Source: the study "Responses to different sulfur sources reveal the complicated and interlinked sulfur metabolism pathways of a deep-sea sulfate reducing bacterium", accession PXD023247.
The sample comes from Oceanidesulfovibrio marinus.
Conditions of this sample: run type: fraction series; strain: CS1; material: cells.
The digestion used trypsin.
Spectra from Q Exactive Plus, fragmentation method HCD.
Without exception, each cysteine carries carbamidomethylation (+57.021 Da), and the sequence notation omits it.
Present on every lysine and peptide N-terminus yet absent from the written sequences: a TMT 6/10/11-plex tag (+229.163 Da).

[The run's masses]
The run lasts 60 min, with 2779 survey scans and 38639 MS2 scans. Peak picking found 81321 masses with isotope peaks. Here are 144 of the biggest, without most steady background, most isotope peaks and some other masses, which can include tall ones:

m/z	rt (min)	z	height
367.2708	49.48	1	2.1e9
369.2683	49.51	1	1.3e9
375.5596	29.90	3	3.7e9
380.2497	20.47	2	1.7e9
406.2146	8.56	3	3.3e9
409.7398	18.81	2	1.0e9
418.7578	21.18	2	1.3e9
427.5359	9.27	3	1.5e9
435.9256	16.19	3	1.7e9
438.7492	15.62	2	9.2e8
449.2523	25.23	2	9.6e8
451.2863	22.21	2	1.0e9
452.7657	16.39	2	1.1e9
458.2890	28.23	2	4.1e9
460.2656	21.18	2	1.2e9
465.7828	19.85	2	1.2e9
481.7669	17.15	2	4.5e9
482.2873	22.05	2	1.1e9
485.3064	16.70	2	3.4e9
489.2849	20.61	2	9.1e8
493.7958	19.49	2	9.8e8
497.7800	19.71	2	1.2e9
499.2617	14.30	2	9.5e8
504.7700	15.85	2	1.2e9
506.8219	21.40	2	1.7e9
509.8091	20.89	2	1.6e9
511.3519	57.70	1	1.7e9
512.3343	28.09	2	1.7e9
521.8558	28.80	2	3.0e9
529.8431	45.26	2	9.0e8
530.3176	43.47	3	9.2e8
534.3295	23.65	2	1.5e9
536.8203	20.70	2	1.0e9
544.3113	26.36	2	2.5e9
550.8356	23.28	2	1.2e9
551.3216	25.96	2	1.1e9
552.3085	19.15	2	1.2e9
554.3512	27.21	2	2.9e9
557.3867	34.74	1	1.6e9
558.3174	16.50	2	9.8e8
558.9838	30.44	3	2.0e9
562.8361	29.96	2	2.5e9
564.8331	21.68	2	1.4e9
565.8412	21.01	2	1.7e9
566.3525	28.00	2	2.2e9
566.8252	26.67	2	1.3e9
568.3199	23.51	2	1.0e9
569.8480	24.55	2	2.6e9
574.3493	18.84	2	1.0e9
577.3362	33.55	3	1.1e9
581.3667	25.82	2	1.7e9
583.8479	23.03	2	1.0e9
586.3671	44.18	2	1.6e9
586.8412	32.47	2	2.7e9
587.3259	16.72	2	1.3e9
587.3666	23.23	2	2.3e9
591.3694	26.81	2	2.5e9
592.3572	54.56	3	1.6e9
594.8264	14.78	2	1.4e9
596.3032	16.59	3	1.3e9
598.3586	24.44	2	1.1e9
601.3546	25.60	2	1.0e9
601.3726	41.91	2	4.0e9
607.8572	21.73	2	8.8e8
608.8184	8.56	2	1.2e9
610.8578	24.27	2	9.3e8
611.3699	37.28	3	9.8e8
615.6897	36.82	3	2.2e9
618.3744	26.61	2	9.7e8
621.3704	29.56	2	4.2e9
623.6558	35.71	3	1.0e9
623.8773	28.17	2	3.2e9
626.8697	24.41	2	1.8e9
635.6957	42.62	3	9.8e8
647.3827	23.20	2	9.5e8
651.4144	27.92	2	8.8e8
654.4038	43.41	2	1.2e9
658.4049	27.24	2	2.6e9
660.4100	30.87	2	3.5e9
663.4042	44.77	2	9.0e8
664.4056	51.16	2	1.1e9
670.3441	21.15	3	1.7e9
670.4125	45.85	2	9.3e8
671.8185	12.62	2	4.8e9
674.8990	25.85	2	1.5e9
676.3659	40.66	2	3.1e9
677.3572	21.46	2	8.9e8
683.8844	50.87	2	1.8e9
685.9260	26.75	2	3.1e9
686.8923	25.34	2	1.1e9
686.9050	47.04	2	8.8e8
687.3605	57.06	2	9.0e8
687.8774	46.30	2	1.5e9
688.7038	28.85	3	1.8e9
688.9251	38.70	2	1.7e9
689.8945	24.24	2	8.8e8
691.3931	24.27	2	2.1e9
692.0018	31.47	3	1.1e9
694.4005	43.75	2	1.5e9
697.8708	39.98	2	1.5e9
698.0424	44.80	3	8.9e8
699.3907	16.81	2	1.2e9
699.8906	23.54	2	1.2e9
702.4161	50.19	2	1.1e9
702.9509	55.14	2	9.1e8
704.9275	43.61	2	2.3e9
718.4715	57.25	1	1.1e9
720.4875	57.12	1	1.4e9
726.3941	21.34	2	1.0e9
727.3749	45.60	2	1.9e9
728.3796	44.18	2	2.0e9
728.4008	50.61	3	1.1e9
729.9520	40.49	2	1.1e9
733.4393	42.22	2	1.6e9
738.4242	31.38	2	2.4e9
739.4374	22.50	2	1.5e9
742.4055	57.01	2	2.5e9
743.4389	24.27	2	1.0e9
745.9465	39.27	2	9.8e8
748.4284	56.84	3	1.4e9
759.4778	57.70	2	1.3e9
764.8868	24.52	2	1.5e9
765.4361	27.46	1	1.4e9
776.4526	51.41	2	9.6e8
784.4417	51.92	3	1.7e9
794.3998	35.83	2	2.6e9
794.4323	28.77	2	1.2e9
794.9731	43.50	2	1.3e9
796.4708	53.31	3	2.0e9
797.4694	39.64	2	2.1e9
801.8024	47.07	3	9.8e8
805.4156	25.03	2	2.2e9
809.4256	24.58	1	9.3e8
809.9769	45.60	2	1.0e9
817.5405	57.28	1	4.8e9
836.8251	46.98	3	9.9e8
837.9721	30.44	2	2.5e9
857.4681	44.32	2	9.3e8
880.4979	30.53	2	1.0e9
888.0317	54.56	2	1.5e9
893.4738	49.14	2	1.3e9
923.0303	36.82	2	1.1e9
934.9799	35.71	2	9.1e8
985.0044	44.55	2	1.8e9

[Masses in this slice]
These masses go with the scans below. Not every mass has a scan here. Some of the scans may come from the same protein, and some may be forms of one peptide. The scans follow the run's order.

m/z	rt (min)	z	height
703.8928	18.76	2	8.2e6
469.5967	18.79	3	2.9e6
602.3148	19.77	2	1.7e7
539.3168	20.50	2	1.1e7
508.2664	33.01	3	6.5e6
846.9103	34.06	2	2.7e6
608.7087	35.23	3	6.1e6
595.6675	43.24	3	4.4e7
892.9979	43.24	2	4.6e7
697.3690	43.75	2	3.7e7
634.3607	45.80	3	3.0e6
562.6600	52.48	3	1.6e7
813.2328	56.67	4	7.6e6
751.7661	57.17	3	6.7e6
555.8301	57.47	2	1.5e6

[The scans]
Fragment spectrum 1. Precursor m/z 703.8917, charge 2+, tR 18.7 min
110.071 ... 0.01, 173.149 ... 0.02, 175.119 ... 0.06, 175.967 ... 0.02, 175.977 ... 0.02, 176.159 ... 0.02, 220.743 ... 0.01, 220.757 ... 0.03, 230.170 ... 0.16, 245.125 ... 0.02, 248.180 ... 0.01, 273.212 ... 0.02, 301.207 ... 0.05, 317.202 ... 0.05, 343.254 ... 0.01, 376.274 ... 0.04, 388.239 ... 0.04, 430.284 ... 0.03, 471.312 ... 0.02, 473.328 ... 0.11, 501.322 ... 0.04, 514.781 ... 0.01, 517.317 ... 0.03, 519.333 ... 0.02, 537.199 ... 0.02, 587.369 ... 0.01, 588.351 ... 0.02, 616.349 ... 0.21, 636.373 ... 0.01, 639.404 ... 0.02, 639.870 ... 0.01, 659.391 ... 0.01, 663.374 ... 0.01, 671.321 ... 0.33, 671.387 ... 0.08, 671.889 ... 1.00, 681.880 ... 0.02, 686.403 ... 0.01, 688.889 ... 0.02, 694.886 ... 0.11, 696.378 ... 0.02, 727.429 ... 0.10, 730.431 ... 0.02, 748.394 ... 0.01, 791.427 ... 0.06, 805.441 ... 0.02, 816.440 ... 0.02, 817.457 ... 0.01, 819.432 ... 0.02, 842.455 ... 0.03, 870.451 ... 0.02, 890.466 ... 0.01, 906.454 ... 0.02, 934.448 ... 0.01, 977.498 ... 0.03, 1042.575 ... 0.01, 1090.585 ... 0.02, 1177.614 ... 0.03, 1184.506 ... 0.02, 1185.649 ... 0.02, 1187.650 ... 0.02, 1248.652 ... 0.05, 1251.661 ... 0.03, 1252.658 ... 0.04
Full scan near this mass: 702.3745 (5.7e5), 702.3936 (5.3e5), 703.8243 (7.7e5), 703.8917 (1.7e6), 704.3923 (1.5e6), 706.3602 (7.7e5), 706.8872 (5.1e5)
Interpreted peaks:
y1 +R	175.12
y7	748.39
y8 +A	819.43
y9 +A	890.47
y10 +S	977.50
y11 +L	1090.59
b1 +S	317.20
b2 +L	430.28
b3 +S	517.32
b4 +A	588.35
b5 +A	659.39
b6 +A	730.43
b7 +S	817.46
y2-NH3	245.13
precursor-H2O++	694.89
tag ion	230.17
Top candidate: SLSAAASQTVSR
Confidence: 90%
Protein: histidine kinase (E8L03_19855, A0ABX6NK24)

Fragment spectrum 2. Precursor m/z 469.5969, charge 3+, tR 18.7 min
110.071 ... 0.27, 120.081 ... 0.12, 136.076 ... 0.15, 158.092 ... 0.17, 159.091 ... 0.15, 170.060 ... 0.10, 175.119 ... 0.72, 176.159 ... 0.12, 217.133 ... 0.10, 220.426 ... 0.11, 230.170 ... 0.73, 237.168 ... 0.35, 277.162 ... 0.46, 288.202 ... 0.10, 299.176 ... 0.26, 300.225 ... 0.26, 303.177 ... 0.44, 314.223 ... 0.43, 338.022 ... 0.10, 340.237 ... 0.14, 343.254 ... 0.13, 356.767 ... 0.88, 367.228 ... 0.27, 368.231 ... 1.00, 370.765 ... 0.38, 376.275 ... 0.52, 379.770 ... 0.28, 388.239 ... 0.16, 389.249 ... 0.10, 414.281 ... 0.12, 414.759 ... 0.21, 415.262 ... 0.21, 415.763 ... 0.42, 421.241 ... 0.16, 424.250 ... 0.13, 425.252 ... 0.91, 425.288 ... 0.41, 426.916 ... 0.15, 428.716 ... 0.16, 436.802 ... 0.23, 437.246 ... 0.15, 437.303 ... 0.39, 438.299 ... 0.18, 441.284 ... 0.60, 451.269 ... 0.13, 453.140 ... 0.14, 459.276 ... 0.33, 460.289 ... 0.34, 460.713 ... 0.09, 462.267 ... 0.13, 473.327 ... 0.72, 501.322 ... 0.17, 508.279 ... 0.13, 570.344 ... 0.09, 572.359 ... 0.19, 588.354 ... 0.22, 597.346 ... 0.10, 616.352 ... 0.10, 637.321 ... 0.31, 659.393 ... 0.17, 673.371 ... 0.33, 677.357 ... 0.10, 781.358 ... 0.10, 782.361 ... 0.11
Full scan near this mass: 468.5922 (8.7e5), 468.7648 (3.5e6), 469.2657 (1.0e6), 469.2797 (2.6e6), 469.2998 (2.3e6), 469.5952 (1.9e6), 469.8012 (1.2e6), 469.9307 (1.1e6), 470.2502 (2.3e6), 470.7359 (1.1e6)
The same neutral mass as scan 1, in a different charge state and at about the same time. Recurring here: scan 1's b4, b5 and y1.
Interpreted peaks:
y1 +R	175.12
y4 +TVS	462.27
y6 +SQ	677.36
b4	588.35
b5 +A	659.39
y1-NH3	158.09
b4-H2O	570.34
tag ion	230.17
Top candidate: SLSAAASQTVSR
Confidence: 90%
Protein: histidine kinase (E8L03_19855, A0ABX6NK24)

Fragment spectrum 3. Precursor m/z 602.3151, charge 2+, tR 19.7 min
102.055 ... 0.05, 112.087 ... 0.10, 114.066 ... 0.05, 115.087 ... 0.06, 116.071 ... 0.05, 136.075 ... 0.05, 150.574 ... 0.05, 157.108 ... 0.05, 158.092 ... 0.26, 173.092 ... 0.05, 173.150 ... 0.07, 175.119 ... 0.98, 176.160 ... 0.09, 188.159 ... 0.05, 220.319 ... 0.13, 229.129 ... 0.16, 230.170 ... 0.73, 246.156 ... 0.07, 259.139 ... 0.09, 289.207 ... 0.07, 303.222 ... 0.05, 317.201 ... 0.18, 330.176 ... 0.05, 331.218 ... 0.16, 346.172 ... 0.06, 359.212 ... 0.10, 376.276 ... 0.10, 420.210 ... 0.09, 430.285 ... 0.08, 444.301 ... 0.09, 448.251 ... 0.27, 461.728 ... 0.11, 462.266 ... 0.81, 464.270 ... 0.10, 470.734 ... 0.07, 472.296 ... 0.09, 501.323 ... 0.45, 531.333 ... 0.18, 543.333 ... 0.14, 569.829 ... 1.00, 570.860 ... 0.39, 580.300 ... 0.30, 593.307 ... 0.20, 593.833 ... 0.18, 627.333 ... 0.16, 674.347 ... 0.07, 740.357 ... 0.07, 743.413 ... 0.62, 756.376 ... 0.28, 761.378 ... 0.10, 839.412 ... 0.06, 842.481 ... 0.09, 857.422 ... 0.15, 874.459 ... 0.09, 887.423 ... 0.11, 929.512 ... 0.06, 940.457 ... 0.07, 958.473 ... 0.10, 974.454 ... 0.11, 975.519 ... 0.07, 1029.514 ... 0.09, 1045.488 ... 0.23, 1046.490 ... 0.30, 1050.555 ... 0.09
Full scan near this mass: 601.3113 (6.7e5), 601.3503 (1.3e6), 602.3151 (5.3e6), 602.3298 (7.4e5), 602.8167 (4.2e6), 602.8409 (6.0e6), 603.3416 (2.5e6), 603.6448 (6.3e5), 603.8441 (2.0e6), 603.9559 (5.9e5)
Interpreted peaks:
y1 +R	175.12
y2 +A	246.16
y4 +TT	448.25
y6 +YE	740.36
y7 +F	887.42
b1 +S	317.20
b2 +F	464.27
b3 +Y	627.33
b4 +E	756.38
b5 +T	857.42
b6 +T	958.47
b7 +A	1029.51
y1-H2O	157.11
y1-NH3	158.09
y2-NH3	229.13
y3-NH3	330.18
b5-H2O	839.41
b6-H2O	940.46
a1	289.21
precursor-H2O++	593.31
immonium E	102.06
immonium R-NH3	112.09
immonium Y	136.08
tag ion	230.17
Top candidate: SFYETTAR
Confidence: 99%
Protein: TetR family transcriptional regulator (DQK91_18550, A0A6P1ZBK1)

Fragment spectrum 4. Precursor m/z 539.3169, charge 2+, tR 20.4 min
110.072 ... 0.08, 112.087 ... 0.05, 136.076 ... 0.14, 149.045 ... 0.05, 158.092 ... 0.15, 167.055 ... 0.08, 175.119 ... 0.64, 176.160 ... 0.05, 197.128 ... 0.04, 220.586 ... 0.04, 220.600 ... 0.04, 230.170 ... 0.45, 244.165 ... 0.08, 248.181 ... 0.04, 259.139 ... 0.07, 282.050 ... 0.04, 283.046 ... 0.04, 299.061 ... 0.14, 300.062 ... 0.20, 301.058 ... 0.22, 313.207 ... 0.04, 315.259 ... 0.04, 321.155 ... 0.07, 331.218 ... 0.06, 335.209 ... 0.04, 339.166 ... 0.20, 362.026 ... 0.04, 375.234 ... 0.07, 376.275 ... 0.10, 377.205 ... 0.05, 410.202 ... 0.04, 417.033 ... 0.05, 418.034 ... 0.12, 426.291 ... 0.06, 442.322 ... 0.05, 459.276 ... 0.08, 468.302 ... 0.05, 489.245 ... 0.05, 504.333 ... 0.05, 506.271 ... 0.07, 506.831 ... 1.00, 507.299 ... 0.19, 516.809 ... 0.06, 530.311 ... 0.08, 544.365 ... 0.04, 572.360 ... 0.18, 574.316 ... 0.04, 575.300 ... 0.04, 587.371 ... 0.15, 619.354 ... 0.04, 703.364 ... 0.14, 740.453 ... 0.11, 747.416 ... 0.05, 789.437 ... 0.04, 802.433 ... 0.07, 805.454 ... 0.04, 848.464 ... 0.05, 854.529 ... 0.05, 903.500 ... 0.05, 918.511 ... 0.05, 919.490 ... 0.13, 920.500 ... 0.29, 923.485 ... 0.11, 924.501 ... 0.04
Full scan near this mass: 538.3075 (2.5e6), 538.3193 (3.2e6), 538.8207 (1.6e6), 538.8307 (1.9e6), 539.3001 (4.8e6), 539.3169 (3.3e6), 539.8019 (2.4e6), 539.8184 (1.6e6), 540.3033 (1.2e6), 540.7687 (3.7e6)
Interpreted peaks:
y1 +R	175.12
y4 +PAY	506.27
y5 +L	619.35
y6 +Q	747.42
b1 +T	331.22
b2 +Q	459.28
b3 +L	572.36
b5 +PA	740.45
b6 +Y	903.50
y1-NH3	158.09
y2-NH3	321.16
y4-NH3	489.25
a3	544.37
precursor-H2O++	530.31
immonium R-NH3	112.09
immonium Y	136.08
tag ion	230.17
Top candidate: TQLPAYR
Confidence: 98%
Protein: ATP synthase subunit alpha (atpA, A0A6P1ZCJ8)

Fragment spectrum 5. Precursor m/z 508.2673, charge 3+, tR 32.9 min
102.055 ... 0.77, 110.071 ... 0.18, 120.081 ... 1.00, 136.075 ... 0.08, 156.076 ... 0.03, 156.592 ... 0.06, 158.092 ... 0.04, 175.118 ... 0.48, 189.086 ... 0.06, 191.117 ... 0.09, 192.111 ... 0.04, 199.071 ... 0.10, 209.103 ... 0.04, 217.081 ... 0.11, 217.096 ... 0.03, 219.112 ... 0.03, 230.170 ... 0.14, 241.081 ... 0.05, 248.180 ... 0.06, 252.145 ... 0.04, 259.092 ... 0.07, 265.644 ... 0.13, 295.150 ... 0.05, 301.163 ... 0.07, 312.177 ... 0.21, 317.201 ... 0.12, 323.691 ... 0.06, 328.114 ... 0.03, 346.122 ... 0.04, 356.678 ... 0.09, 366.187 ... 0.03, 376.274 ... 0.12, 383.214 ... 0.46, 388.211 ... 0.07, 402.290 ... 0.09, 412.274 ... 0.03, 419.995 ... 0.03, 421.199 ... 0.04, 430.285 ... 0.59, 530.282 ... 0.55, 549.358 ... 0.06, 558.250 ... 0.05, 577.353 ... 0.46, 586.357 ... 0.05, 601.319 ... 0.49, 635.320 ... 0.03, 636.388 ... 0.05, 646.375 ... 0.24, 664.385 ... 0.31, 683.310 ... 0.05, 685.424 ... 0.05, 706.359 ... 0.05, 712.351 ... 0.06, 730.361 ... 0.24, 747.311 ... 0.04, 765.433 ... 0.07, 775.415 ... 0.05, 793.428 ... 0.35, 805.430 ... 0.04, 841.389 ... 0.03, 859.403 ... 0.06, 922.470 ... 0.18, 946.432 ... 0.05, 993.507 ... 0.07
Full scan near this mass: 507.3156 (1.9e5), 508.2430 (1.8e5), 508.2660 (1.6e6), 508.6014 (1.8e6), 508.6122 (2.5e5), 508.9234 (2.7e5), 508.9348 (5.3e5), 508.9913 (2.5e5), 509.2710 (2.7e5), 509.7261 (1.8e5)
Interpreted peaks:
y1 +R	175.12
y2 +H	312.18
y2++	156.59
y3 +A	383.21
y3++	192.11
y4 +F	530.28
y4++	265.64
y5 +A	601.32
y5++	301.16
y6 +E	730.36
y7 +E	859.40
y8 +S	946.43
b1 +S	317.20
b2 +I	430.29
b3 +F	577.35
b4 +S	664.39
b5 +E	793.43
b6 +E	922.47
b7 +A	993.51
y1-NH3	158.09
y2-NH3	295.15
y3-NH3	366.19
y6-H2O	712.35
y6-H2O++	356.68
y7-H2O	841.39
y7-H2O++	421.20
b2-H2O	412.27
b4-H2O	646.38
b5-H2O	775.42
a2	402.29
a3	549.36
a4	636.39
a5	765.43
SE-CO internal	189.09
AF-CO internal	191.12
SE-H2O internal	199.07
AH internal	209.10
SE internal	217.08
AF internal	219.11
EE-H2O internal	241.08
EE internal	259.09
SEE-H2O internal	328.11
SEE internal	346.12
immonium E	102.06
immonium H	110.07
immonium F	120.08
tag ion	230.17
Top candidate: SIFSEEAFAHR
Confidence: 99%
Protein: Helix-turn-helix transcriptional regulator (E8L03_15300, A0ABX6NKI8)

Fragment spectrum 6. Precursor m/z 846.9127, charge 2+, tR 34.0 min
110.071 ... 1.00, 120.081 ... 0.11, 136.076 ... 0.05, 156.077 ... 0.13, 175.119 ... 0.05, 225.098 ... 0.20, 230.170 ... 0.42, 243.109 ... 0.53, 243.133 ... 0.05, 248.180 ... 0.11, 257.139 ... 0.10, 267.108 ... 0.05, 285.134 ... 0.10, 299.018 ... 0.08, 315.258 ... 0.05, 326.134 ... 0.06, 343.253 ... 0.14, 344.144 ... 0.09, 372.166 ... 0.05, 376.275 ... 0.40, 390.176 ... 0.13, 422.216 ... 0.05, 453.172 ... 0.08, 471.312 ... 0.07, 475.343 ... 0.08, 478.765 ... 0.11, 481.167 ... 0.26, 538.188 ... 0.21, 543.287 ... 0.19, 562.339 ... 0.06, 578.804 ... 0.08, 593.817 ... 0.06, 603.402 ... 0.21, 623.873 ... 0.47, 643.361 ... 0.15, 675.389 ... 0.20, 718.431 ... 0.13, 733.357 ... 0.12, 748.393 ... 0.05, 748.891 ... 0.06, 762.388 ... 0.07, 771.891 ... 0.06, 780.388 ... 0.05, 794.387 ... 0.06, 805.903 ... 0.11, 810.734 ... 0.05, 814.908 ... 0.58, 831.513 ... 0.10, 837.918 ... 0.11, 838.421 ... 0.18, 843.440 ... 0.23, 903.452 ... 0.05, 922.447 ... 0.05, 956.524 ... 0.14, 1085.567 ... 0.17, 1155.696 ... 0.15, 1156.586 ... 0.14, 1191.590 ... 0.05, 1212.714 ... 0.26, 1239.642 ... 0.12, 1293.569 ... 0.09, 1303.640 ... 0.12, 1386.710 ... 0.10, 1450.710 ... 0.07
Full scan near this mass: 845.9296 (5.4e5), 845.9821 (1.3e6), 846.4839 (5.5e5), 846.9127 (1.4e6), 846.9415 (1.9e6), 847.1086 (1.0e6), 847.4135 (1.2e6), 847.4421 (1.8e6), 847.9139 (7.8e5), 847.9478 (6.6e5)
Interpreted peaks:
y2 +HS	243.11
y3 +F	390.18
b1 +I	343.25
b2 +Q	471.31
b4 +GD	643.36
b6 +AE	843.44
b7 +I	956.52
b8 +E	1085.57
b10 +AM(+15.99)	1303.64
b11 +F	1450.71
b12++ +H	794.39
y2-H2O	225.10
y3-H2O	372.17
b10-CH4SO	1239.64
b11-CH4SO	1386.71
a1	315.26
precursor-CH4SO++	814.91
immonium H	110.07
immonium F	120.08
tag ion	230.17
Top candidate: IQGDAEIEAM(+15.99)FHS
Confidence: 99%
Protein: Uncharacterized protein (DQK91_20850, A0A6P1ZBG6)

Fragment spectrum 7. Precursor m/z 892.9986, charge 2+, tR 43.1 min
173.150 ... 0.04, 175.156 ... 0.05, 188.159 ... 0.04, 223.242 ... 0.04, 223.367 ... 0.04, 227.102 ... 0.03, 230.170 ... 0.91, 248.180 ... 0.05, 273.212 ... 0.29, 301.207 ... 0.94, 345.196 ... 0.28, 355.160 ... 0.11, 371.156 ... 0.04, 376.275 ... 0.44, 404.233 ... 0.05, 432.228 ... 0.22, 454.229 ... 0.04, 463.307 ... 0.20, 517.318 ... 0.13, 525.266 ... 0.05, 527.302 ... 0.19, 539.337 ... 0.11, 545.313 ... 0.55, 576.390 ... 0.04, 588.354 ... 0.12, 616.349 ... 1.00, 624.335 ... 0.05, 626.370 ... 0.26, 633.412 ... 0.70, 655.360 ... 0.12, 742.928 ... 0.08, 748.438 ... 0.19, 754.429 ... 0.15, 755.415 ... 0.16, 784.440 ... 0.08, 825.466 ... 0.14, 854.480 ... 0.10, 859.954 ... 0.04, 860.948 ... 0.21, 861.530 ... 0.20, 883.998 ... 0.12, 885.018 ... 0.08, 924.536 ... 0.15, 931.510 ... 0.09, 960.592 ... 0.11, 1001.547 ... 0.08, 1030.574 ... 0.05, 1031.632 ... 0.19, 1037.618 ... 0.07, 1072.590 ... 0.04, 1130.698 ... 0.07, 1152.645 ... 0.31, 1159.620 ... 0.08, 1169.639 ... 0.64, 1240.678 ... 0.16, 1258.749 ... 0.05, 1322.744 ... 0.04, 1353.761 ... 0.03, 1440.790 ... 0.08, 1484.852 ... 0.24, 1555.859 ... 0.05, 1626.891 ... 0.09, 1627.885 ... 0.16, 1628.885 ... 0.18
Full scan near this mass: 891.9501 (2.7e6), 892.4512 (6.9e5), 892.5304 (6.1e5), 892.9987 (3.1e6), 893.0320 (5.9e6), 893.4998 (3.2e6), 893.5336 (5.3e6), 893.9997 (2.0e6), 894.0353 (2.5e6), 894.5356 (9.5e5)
Interpreted peaks:
y1 +K	376.28
y2 +Y	539.34
y3 +S	626.37
y4 +E	755.42
y5 +V	854.48
y6 +F	1001.55
y7 +A	1072.59
y8 +P	1169.64
y9 +A	1240.68
y10 +L	1353.76
y11 +S	1440.79
b1 +D	345.20
b2 +S	432.23
b3 +L	545.31
b4 +A	616.35
b6 +PA	784.44
b7 +F	931.51
b8 +V	1030.57
b9 +E	1159.62
b3-H2O	527.30
a2	404.23
a3	517.32
a4	588.35
tag ion	230.17
Top candidate: DSLAPAFVESYK
Confidence: 99%
Protein: Uncharacterized protein (DQK91_20850, A0A6P1ZBG6)

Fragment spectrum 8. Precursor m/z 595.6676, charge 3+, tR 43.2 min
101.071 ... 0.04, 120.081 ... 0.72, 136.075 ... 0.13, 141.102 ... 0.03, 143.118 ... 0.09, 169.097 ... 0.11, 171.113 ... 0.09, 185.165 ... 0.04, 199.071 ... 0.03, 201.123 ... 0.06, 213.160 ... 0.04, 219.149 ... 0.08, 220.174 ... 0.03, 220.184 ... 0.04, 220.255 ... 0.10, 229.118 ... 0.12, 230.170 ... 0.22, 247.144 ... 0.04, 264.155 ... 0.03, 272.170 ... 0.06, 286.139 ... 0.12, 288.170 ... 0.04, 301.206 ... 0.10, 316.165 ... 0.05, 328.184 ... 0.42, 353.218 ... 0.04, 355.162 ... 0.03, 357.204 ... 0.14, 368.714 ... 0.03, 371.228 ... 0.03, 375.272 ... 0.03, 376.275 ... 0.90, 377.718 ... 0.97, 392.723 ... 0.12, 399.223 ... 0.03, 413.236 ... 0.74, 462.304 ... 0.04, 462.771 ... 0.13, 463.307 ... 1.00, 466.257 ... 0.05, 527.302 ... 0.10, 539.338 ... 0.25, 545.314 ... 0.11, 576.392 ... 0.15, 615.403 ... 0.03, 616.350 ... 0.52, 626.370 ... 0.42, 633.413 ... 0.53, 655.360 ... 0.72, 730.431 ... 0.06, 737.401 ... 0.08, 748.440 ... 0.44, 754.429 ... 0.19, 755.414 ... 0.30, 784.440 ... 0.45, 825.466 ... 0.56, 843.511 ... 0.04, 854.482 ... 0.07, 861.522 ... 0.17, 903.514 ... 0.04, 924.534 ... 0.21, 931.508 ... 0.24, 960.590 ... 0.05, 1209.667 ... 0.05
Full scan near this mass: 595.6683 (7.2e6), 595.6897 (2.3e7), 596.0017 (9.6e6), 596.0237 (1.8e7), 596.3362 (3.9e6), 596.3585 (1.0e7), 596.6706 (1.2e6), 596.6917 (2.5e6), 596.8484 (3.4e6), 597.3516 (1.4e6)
The same neutral mass as scan 7, in a different charge state and at about the same time. The peaks in common include that scan's b4, b6, b7, y1, y2, y3, y4 and y5.
Interpreted peaks:
y1 +K	376.28
y2 +Y	539.34
y3 +S	626.37
y4 +E	755.41
y5 +V	854.48
b3 +DSL	545.31
b4 +A	616.35
b6 +PA	784.44
b7 +F	931.51
y4-H2O	737.40
b3-H2O	527.30
a7	903.51
PAF internal	316.17
LAPA internal	353.22
immonium F	120.08
immonium Y	136.08
tag ion	230.17
Top candidate: DSLAPAFVESYK
Confidence: 99%
Protein: Uncharacterized protein (DQK91_20850, A0A6P1ZBG6)

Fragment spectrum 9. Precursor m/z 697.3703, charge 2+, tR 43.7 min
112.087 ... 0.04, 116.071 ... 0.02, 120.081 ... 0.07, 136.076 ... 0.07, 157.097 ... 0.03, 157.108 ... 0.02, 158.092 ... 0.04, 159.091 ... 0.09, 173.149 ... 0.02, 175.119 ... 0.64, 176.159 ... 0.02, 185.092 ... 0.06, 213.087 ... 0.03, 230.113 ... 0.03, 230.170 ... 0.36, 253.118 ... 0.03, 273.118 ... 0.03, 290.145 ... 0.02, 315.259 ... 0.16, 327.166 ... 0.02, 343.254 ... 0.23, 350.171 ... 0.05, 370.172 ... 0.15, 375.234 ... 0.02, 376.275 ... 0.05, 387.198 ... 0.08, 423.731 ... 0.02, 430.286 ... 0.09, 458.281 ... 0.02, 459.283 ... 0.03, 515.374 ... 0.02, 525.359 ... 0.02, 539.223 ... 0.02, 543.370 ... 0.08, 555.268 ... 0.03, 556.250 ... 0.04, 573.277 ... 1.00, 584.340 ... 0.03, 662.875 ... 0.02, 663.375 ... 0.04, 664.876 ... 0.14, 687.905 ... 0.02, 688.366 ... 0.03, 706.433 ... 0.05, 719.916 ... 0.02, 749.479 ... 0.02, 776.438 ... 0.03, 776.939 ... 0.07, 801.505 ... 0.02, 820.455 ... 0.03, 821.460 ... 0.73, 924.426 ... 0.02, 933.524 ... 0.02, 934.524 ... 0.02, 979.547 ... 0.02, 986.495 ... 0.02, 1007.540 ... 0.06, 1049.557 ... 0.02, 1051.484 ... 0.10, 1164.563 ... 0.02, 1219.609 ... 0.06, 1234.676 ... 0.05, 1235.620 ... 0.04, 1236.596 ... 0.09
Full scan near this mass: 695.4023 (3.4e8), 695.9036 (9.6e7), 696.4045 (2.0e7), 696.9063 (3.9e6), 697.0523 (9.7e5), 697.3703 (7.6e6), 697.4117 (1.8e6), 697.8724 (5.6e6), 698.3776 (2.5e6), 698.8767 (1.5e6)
Interpreted peaks:
y1 +R	175.12
y2 +D	290.15
y3 +P	387.20
y4 +W	573.28
y8	1051.48
b1 +I	343.25
b2 +S	430.29
b3 +L	543.37
b4 +Y	706.43
b5 +D	821.46
b6 +W	1007.54
b8 +PD	1219.61
y1-H2O	157.11
y1-NH3	158.09
y2-NH3	273.12
y3-NH3	370.17
y4-H2O	555.27
y4-NH3	556.25
b3-H2O	525.36
a1	315.26
a3	515.37
a6	979.55
precursor-H2O++	688.37
PD-CO internal	185.09
PD internal	213.09
immonium R-NH3	112.09
immonium Y	136.08
immonium W	159.09
tag ion	230.17
Top candidate: ISLYDWPDR
Confidence: 99%
Protein: Uncharacterized protein (DQK91_20850, A0A6P1ZBG6)

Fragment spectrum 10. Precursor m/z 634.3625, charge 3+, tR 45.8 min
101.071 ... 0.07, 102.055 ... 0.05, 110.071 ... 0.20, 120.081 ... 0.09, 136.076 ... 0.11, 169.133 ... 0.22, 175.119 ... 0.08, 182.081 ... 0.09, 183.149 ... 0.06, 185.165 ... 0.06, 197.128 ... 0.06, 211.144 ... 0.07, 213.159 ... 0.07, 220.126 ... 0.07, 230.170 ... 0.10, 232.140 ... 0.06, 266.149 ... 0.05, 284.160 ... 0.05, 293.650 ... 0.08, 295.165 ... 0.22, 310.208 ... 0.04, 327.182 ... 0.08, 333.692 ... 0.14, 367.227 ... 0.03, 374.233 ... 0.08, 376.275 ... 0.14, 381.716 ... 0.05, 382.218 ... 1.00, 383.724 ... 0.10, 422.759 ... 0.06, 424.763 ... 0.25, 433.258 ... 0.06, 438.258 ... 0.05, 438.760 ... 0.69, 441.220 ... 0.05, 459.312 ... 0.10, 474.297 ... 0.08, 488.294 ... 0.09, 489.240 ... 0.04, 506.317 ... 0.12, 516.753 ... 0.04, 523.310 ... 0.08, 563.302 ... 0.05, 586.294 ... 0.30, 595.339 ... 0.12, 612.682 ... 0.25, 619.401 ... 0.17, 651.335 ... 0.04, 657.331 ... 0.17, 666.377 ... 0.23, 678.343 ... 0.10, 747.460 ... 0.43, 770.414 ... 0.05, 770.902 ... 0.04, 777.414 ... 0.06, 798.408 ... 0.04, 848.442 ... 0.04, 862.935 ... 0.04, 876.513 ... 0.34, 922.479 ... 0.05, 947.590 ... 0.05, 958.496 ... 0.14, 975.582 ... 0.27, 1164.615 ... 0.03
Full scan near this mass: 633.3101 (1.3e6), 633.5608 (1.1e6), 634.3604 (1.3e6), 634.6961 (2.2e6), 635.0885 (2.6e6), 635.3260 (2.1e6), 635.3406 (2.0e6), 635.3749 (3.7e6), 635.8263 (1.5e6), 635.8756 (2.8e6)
Interpreted peaks:
y1 +R	175.12
y2 +G	232.14
y5 +GAE	489.24
y6 +P	586.29
y6++	293.65
y7 +A	657.33
y8 +L	770.41
y10 +ST	958.50
b2 +YL	506.32
b3 +L	619.40
b4 +Q	747.46
PVS-H2O internal	266.15
PVS internal	284.16
immonium Q	101.07
immonium E	102.06
immonium Y	136.08
tag ion	230.17
Top candidate: YLLQPVSTLAPGAEGR
Confidence: 99%
Protein: histidine kinase (E8L03_19855, A0ABX6NK24)

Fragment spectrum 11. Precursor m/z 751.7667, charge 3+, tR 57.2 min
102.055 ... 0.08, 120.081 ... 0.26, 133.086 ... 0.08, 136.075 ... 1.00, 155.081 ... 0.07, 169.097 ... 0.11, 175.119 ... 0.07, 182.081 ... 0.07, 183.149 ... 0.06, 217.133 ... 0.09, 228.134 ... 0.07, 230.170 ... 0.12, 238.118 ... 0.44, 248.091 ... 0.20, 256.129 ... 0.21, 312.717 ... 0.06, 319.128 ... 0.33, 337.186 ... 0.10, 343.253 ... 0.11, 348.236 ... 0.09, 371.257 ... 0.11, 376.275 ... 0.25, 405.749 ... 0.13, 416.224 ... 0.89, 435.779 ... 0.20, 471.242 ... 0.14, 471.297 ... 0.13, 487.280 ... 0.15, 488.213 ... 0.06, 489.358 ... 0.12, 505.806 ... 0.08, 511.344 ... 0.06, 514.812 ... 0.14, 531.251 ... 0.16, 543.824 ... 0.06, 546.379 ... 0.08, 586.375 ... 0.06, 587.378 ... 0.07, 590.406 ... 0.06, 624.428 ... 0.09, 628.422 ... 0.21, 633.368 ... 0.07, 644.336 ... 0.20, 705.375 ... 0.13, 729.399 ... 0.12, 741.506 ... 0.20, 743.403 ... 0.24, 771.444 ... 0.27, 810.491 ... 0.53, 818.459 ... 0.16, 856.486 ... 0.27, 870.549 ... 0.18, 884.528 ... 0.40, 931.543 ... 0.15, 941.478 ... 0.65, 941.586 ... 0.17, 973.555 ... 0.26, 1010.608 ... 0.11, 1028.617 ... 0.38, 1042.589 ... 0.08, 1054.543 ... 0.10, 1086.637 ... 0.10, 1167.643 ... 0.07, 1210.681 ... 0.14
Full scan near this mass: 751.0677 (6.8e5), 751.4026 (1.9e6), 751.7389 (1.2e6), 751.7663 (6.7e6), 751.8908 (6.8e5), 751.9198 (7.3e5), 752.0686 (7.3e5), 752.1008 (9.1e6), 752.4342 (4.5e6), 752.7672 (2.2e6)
Interpreted peaks:
y1 +R	175.12
y6	729.40
y8 +PD	941.48
y8++	471.24
y10 +LL	1167.64
b1 +L	343.25
b3 +PA	511.34
b4 +L	624.43
b6 +AD	810.49
b7 +Y	973.56
b8 +L	1086.64
immonium Y	136.08
tag ion	230.17
Top candidate: LPALADYLLLPDQLQANR
Confidence: 99%
Protein: histidine kinase (E8L03_19855, A0ABX6NK24)

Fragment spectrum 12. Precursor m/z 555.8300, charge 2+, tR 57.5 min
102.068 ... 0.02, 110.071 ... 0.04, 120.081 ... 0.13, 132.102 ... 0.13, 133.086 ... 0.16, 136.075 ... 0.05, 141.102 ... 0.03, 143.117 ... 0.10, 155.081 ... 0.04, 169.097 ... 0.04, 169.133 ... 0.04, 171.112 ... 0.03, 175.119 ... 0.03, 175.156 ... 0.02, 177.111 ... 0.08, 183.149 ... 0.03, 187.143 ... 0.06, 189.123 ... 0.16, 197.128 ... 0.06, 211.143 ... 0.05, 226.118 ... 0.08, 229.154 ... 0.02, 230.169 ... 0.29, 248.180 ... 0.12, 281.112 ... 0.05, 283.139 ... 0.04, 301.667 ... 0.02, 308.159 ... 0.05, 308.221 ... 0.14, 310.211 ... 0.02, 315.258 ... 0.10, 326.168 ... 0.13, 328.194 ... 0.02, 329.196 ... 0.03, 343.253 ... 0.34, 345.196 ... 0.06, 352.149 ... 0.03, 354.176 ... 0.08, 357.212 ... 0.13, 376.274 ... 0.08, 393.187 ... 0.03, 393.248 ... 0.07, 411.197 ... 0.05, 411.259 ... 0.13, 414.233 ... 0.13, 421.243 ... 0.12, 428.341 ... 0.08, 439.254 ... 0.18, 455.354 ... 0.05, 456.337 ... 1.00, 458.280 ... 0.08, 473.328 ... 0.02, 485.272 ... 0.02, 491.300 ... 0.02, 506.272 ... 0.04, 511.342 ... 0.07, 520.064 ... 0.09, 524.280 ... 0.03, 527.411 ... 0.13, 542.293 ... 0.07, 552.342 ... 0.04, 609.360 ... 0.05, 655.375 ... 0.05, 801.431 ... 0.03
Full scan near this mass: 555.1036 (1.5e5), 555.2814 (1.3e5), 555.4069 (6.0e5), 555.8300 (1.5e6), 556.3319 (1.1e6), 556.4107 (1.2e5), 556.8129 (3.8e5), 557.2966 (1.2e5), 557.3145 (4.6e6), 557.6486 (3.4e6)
Interpreted peaks: -
Top candidate: unknown

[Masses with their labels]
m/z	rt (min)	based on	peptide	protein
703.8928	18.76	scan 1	SLSAAASQTVSR	histidine kinase (A0ABX6NK24)
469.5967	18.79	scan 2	SLSAAASQTVSR	histidine kinase (A0ABX6NK24)
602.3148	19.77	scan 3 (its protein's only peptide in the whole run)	SFYETTAR	TetR family transcriptional regulator (A0A6P1ZBK1) (rests on one peptide)
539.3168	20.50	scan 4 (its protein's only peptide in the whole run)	TQLPAYR	atpA (rests on one peptide)
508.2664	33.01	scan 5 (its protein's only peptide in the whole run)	SIFSEEAFAHR	Helix-turn-helix transcriptional regulator (A0ABX6NKI8) (rests on one peptide)
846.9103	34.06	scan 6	IQGDAEIEAM(+15.99)FHS	Uncharacterized protein (A0A6P1ZBG6)
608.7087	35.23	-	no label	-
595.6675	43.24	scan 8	DSLAPAFVESYK	Uncharacterized protein (A0A6P1ZBG6)
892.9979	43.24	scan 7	DSLAPAFVESYK	Uncharacterized protein (A0A6P1ZBG6)
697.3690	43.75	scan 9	ISLYDWPDR	Uncharacterized protein (A0A6P1ZBG6)
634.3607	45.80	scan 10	YLLQPVSTLAPGAEGR	histidine kinase (A0ABX6NK24)
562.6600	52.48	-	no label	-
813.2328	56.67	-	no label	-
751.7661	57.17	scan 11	LPALADYLLLPDQLQANR	histidine kinase (A0ABX6NK24)
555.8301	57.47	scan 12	no label	-

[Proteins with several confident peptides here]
- Scans 1, 2, 10 and 11: 3 peptides of histidine kinase (E8L03_19855, A0ABX6NK24). These scans cover residues 67-78, 96-113 and 256-271 of its 1016 residues.
- Scans 6, 7, 8 and 9: 3 peptides of Uncharacterized protein (DQK91_20850, A0A6P1ZBG6). These scans cover residues 31-42, 184-192 and 215-227 of its 227 residues.